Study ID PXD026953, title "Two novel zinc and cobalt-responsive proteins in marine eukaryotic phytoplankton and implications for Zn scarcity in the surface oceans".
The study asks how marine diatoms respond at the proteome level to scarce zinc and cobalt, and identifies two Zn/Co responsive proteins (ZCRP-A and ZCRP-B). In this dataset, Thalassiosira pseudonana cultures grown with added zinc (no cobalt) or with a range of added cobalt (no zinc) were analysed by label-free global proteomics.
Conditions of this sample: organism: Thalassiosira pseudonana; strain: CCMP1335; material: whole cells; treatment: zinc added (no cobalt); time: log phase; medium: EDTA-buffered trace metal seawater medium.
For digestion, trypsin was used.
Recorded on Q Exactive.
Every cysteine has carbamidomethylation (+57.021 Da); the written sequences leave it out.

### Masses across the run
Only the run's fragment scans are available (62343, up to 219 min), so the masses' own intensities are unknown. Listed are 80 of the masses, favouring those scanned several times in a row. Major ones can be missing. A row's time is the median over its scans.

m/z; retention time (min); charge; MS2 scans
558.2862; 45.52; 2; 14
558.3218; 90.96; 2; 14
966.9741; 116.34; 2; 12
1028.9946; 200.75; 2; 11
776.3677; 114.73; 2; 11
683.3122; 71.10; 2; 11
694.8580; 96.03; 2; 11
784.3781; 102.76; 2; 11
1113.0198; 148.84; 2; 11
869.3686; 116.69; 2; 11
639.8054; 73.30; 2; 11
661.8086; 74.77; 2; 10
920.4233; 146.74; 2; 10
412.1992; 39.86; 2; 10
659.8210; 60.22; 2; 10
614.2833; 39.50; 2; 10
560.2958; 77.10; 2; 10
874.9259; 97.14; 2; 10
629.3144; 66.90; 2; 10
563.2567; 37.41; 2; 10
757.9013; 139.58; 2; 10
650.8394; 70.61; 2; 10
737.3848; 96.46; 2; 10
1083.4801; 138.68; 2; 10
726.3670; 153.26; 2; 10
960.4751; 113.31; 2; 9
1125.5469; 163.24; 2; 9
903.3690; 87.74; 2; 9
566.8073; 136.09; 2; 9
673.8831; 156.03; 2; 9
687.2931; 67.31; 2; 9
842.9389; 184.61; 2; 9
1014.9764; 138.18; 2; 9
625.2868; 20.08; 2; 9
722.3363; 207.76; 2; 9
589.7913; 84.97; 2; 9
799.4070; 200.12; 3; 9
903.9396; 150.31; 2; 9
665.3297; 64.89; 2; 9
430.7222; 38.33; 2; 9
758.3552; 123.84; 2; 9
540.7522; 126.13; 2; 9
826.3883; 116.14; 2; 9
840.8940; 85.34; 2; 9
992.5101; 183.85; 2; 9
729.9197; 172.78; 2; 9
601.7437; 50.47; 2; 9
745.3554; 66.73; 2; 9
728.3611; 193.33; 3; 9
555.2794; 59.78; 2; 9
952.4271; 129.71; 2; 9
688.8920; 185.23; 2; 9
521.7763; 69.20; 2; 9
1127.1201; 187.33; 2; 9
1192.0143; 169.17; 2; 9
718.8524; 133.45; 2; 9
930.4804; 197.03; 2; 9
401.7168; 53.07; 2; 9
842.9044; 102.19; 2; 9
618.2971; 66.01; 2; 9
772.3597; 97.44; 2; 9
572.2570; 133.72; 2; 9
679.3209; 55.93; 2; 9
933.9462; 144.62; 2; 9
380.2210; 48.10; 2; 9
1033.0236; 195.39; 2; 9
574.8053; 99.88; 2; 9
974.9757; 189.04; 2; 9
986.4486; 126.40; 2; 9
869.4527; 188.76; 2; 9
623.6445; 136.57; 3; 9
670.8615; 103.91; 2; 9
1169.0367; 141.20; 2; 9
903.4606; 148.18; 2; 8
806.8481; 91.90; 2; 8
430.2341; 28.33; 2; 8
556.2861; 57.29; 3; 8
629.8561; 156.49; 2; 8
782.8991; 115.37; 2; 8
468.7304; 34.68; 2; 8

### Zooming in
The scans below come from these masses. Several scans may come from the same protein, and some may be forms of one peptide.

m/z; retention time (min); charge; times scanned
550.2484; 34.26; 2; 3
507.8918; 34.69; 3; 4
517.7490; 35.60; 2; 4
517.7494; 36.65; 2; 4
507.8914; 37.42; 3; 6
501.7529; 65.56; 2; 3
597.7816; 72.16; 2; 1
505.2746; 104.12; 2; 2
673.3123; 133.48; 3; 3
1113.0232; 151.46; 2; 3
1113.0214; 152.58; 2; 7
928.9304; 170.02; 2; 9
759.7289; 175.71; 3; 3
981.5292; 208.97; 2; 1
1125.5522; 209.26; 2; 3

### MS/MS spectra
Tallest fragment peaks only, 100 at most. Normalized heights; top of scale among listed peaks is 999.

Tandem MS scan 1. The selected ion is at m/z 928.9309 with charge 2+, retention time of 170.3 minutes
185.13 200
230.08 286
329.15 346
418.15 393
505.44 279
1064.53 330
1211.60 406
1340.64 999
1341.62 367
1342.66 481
Annotation: y9 = 1064.53, y10 +F = 1211.60, y11 +E = 1340.64, b4 = 418.15, int ND = 230.08, int NDV = 329.15
Possible peptides:
#1 STNDVEFDFEGENLIK, 90%

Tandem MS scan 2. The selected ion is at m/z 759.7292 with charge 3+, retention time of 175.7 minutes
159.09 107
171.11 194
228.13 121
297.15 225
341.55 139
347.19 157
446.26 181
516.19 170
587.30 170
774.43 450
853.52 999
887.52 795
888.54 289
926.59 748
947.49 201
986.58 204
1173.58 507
Annotation: y3 +AEK = 347.19, y4 +V = 446.26, y7 +NTI = 774.43, y8 +L = 887.52, y9 +V = 986.58, b2 +AV = 171.11, b3 +G = 228.13, b4-H2O = 297.15
Possible peptides:
#1 AVGSSQNVSM[Oxidation]VNTVLNTIVAEK, 90%

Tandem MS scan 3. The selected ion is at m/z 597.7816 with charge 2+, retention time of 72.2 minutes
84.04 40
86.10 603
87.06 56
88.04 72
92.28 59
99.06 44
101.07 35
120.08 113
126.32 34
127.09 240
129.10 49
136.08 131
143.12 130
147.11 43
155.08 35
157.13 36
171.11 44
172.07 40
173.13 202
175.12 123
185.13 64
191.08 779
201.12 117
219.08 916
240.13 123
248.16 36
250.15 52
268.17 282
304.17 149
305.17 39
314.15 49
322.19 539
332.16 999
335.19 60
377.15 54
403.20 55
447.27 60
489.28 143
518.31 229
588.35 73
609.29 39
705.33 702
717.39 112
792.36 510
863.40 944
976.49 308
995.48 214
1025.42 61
Annotation: y1 +R = 175.12, y2 +F = 322.19, y6 = 705.33, y7 +S = 792.36, y8 +A = 863.40, y9 +I = 976.49, b2 +M[Oxidation]A = 219.08, b3 +I = 332.16, b4 +A = 403.20, b2-CH4SO = 155.08, b3-CH4SO = 268.17, b3-H2O = 314.15, a2 = 191.08, a3 = 304.17, int AI-CO = 157.13, int GN = 172.07, int AI = 185.13, int NDF = 377.15, immonium L/I = 86.10, immonium N = 87.06, immonium D = 88.04, immonium F = 120.08
Possible peptides:
#1 M[Oxidation]AIASPGNDFR, 99%

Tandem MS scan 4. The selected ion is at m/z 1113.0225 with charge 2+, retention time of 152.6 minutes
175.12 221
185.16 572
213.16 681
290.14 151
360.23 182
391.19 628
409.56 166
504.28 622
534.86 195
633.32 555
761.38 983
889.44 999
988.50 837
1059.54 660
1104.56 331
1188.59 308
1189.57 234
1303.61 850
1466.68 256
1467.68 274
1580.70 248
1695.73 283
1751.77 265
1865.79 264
Annotation: y1 +R = 175.12, y2 +D = 290.14, y3 +T = 391.19, y4 +L = 504.28, y5 +E = 633.32, y6 +Q = 761.38, y7 +Q = 889.44, y8 +V = 988.50, y9 +A = 1059.54, y10 +E = 1188.59, y11 +D = 1303.61, y12 +Y = 1466.68, y15 +GNN = 1751.77, b2 +VI = 213.16, b3 +F = 360.23, a2 = 185.16, y12 isotope = 1467.68
Possible peptides:
#1 VIFNGNNYDEAVQQELTDR, 99%

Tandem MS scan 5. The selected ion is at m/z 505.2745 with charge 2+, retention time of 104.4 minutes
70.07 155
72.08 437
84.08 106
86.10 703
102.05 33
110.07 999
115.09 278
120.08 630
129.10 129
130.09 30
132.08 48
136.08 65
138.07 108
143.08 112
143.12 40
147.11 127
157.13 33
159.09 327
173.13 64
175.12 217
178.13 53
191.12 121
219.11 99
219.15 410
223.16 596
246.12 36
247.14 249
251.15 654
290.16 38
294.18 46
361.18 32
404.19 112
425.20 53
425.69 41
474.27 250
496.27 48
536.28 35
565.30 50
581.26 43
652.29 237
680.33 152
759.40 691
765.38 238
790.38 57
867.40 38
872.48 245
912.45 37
Annotation: y1 +R = 175.12, y3 +GE = 361.18, y4 +I = 474.27, y7 +GLD = 759.40, y8 +L = 872.48, b2 +HL = 251.15, b5 +GLD = 536.28, b3-H2O = 290.16, a2 = 223.16, prec-H2O++ = 496.27, immonium L/I = 86.10, immonium E = 102.05, immonium H = 110.07
Possible peptides:
#1 HLGLDIGER, 98%

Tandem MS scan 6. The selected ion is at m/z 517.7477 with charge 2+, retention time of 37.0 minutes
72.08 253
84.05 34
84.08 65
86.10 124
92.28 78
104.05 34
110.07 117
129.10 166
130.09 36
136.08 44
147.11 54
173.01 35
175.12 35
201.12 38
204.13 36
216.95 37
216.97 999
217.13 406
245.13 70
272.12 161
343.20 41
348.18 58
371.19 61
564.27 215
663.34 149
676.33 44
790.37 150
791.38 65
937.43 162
Annotation: y1 +K = 147.11, y2 +G = 204.13, y4 +GS = 348.18, y7 +DVN = 676.33, y8 +N = 790.37, y9 +F = 937.43, b2 +PF = 245.13, y1-H2O = 129.10, y1-NH3 = 130.09, a2 = 217.13, immonium V = 72.08, immonium K-NH3 = 84.08
Possible peptides:
#1 PFNDVNGSGK, 99%

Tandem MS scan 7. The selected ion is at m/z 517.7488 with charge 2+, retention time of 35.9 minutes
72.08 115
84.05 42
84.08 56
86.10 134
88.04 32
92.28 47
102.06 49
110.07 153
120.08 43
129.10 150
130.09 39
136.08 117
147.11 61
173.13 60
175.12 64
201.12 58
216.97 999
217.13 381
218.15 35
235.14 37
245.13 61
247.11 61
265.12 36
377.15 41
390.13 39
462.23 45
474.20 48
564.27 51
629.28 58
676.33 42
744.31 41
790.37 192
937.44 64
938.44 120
Same precursor as scan 6. Shared peaks include scan 6's b2, y1, y8 and y9.
Annotation: y1 +K = 147.11, y5 = 462.23, y8 +NDV = 790.37, y9 +F = 937.44, b2 +PF = 245.13, b4 +ND = 474.20, y1-H2O = 129.10, y1-NH3 = 130.09, a2 = 217.13, int FND = 377.15, immonium V = 72.08, immonium K-NH3 = 84.08, immonium D = 88.04, immonium F = 120.08
Possible peptides:
#1 PFNDVNGSGK, 99%

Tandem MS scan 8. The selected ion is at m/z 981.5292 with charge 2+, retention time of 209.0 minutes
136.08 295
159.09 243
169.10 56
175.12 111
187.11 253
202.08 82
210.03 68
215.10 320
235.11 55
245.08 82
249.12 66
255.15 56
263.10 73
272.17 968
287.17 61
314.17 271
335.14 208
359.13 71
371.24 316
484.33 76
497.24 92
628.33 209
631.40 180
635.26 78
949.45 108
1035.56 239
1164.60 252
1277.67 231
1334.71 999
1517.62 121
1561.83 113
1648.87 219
Annotation: y1 +R = 175.12, y2 +P = 272.17, y3 +V = 371.24, y4 +L = 484.33, y5 +F = 631.40, y8 +QEF = 1035.56, y9 +E = 1164.60, y10 +L = 1277.67, y11 +G = 1334.71, y13 +NI = 1561.83, y14 +S = 1648.87, b2 +DV = 215.10, b3 +V = 314.17, b6 +SNI = 628.33, y2-NH3 = 255.15, b5-H2O = 497.24, a2 = 187.11, int SN = 202.08
Possible peptides:
#1 DVVSNIGLEQEFFLVPR, 90%

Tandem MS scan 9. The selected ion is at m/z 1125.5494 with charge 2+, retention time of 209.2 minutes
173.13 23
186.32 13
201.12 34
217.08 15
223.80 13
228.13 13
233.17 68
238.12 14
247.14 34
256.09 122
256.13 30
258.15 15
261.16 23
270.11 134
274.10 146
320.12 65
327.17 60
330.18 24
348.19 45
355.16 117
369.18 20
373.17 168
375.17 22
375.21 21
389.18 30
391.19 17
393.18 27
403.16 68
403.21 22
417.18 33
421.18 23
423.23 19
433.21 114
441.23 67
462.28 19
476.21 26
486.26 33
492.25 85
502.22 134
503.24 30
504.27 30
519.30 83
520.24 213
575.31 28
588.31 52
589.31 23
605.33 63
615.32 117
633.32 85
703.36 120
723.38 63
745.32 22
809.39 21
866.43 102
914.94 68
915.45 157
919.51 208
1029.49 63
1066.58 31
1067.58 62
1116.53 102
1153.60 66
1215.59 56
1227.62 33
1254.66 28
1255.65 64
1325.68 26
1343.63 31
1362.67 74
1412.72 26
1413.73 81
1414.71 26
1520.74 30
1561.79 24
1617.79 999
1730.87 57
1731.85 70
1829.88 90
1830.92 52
Annotation: y3 +DEK = 391.19, y4 +L = 504.27, y5 +A = 575.31, y7 +GA = 703.36, y8 +Y = 866.43, y9 +Y = 1029.49, y10 +S = 1116.53, y11 +V = 1215.59, y12 +F = 1362.67, y14 +SA = 1520.74, y15 +P = 1617.79, y15++ = 809.39, y16 +I = 1730.87, b3 +GDT = 274.10, b4 +V = 373.17, b5 +F = 520.24, b6 +I = 633.32, y2-H2O = 258.15, y4-H2O = 486.26, b3-H2O = 256.09, b4-H2O = 355.16, b5-H2O = 502.22, b6-H2O = 615.32, a5 = 492.25, a6 = 605.33, int TV-CO = 173.13, int TV = 201.12, int DT = 217.08, int FI-CO = 233.17, int VF = 247.14, int PSA = 256.13, int FI = 261.16, int TVF-H2O = 330.18, int TVF = 348.19
Possible peptides:
#1 GDTVFIPSAFVSYYGAALDEK, 99%
Likely interfering peptide: EGSFPGDFSATSFPVGFGPFAK (2+, m/z 1125.03): b4 = 421.18, y4 = 462.28, y5 = 519.30, y9 = 919.51, y10 = 1066.58, y11 = 1153.60, y12 = 1254.66, y14 = 1412.72, y17 = 1731.85

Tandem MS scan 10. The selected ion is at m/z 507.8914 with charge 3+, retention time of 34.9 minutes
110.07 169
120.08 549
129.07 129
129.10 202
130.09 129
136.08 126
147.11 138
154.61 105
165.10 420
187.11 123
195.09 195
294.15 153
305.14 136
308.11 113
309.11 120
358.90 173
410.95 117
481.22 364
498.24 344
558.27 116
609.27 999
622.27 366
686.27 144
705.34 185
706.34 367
Annotation: y1 +K = 147.11, y2 +M[Oxidation] = 294.15, y5 +NM[Oxidation]M = 686.27, b2 +HG = 195.09, b5 +QTG = 481.22, b6 +Q = 609.27, b6++ = 305.14, y1-H2O = 129.10, y1-NH3 = 130.09, y5-CH4SO = 622.27, immonium H = 110.07
Possible peptides:
#1 HGQTGQVQNM[Oxidation]MM[Oxidation]K, 60%
#2 HGQTGQVQNMM[Oxidation]M[Oxidation]K, 25%
#3 HGQTGQVQNM[Oxidation]M[Oxidation]MK, 10%
The doubt is over which residue is modified.

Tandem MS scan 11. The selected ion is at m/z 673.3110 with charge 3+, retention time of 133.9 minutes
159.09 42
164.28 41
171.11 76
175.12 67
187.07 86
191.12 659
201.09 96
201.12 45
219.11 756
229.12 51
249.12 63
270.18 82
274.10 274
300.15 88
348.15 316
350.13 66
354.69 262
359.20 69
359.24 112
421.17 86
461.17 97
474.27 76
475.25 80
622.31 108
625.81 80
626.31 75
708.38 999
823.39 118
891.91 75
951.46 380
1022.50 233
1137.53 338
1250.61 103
Annotation: y1 +R = 175.12, y3 +IA = 359.24, y4 +D = 474.27, y6 +PH = 708.38, y6++ = 354.69, y7 +D = 823.39, y9 +GA = 951.46, y10 +A = 1022.50, y11 +D = 1137.53, y12 +I = 1250.61, y12++ = 625.81, b2 +FA = 219.11, b3 +E = 348.15, y17-NH3++ = 891.91, a2 = 191.12, int DA = 187.07, int AE = 201.09, int ID-CO = 201.12, int ID = 229.12, int SDA = 274.10, int DAI = 300.15, int FSD = 350.13, int FSDA = 421.17
Possible peptides:
#1 FAEFSDAIDAGADPHDIAR, 99%

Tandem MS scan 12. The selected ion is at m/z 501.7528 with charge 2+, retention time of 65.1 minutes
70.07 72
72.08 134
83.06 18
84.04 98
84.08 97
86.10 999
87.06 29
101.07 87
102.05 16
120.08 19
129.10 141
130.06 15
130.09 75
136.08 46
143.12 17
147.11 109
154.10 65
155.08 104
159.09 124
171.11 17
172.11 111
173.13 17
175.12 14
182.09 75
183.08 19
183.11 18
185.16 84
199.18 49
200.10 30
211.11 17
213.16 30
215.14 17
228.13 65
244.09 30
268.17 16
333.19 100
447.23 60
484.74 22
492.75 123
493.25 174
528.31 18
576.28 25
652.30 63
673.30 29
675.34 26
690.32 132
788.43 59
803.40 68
Annotation: y1 +K = 147.11, y2 +W = 333.19, y3 +N = 447.23, y4 +E = 576.28, y5 +N = 690.32, y6 +L = 803.40, b2 +QA = 200.10, y1-H2O = 129.10, y1-NH3 = 130.09, y5-NH3 = 673.30, b2-H2O = 182.09, b2-NH3 = 183.08, b6-H2O = 652.30, a1 = 101.07, a2 = 172.11, prec-H2O++ = 492.75, int LN = 228.13, int NE = 244.09, immonium E-H2O = 84.04, immonium K-NH3 = 84.08, immonium L/I = 86.10, immonium N = 87.06, immonium E = 102.05, immonium W = 159.09
Possible peptides:
#1 QALNENWK, 99%

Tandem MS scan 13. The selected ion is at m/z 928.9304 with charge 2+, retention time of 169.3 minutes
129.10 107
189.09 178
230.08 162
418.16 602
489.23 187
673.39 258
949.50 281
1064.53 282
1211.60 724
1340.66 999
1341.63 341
The same precursor as scan 1. Recurring here: that scan's b4, y9 and y10.
Annotation: y6 = 673.39, y8 +FE = 949.50, y9 +D = 1064.53, y10 +F = 1211.60, b2 +ST = 189.09, b4 +ND = 418.16, y1-H2O = 129.10, int ND = 230.08
Possible peptides:
#1 STNDVEFDFEGENLIK, 90%

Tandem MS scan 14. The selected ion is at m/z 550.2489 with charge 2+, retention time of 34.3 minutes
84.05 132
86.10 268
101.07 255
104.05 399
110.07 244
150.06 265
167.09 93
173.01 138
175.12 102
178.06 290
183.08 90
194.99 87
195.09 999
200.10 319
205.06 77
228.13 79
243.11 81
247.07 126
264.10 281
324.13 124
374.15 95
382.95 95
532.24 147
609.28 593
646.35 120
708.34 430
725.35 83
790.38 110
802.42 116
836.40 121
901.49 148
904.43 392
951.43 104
Annotation: y1 +M = 150.06, y2 +N = 264.10, b2 +HG = 195.09, b6 = 609.28, b7 +V = 708.34, b8 +Q = 836.40, y2-NH3 = 247.07, y3-H2O = 374.15, a2 = 167.09, int QV = 228.13, int QN = 243.11, immonium Q-NH3 = 84.05, immonium Q = 101.07, immonium M = 104.05, immonium H = 110.07
Possible peptides:
#1 HGQTGQVQNM, 99%

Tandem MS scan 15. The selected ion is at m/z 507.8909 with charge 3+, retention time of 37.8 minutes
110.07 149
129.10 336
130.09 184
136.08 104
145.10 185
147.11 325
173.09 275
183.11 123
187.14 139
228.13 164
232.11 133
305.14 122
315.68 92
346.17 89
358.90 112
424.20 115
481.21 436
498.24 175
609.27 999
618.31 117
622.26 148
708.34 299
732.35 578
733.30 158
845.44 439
Annotation: y1 +K = 147.11, b4 = 424.20, b5 +G = 481.21, b6 +Q = 609.27, b6++ = 305.14, b7 +V = 708.34, y1-H2O = 129.10, y1-NH3 = 130.09, y5-CH4SO = 622.26, b5-H2O++ = 232.11, b7-NH3++ = 346.17, int QV = 228.13, immonium H = 110.07
Possible peptides:
#1 HGQTGQVQNM[Oxidation]M[Oxidation]MK, 40%
#2 HGQTGQVQNM[Oxidation]MM[Oxidation]K, 35%
#3 HGQTGQVQNMM[Oxidation]M[Oxidation]K, 15%
The doubt is over which residue is modified.

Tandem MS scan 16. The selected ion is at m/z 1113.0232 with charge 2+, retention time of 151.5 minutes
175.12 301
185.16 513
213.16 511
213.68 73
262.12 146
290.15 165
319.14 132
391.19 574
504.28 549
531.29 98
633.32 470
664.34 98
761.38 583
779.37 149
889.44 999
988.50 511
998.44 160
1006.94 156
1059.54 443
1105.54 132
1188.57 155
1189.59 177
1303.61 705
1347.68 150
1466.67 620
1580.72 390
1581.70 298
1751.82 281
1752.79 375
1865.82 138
Same precursor as scan 4. Shared peaks include that scan's y4, y5, y6, y7, y8, y9, y11 and y12.
Annotation: y1 +R = 175.12, y2 +D = 290.15, y3 +T = 391.19, y4 +L = 504.28, y5 +E = 633.32, y6 +Q = 761.38, y7 +Q = 889.44, y8 +V = 988.50, y9 +A = 1059.54, y11 +DE = 1303.61, y12 +Y = 1466.67, y13 +N = 1580.72, y16 +NGN = 1865.82, y17++ +F = 1006.94, b2 +VI = 213.16, b5 +FNG = 531.29, y17-NH3++ = 998.44, a2 = 185.16, int FN = 262.12, int FNG = 319.14
Possible peptides:
#1 VIFNGNNYDEAVQQELTDR, 99%

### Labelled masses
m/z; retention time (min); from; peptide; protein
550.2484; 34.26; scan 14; HGQTGQVQNM; GLNN
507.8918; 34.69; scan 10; HGQTGQVQNM[Oxidation]MM[Oxidation]K (site uncertain); GLNN
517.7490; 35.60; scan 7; PFNDVNGSGK; GLNN
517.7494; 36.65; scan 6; PFNDVNGSGK; GLNN
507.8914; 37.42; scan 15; HGQTGQVQNM[Oxidation]M[Oxidation]MK (site uncertain); GLNN
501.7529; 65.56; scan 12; QALNENWK; GLNN
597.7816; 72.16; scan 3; M[Oxidation]AIASPGNDFR; GLNN
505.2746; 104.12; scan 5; HLGLDIGER; GLNN
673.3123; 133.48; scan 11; FAEFSDAIDAGADPHDIAR; GLNN
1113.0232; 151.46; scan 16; VIFNGNNYDEAVQQELTDR; GLNN
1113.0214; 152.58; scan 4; VIFNGNNYDEAVQQELTDR; GLNN
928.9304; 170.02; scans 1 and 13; STNDVEFDFEGENLIK; GLNN
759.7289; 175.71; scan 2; AVGSSQNVSM[Oxidation]VNTVLNTIVAEK; GLNN
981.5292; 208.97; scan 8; DVVSNIGLEQEFFLVPR; GLNN
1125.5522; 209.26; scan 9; GDTVFIPSAFVSYYGAALDEK; GLNN

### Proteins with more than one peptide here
- Scans 1, 2, 3, 4, 5, 6, 7, 8, 9, 10, 11, 12, 13, 14, 15 and 16: 12 peptides of GS catalytic domain-containing protein (GLNN, B8CGK1, Thalassiosira pseudonana). These scans cover residues 8-20, 24-39, 74-94, 114-139, 250-259, 309-319 and 395-462 of its 624 residues.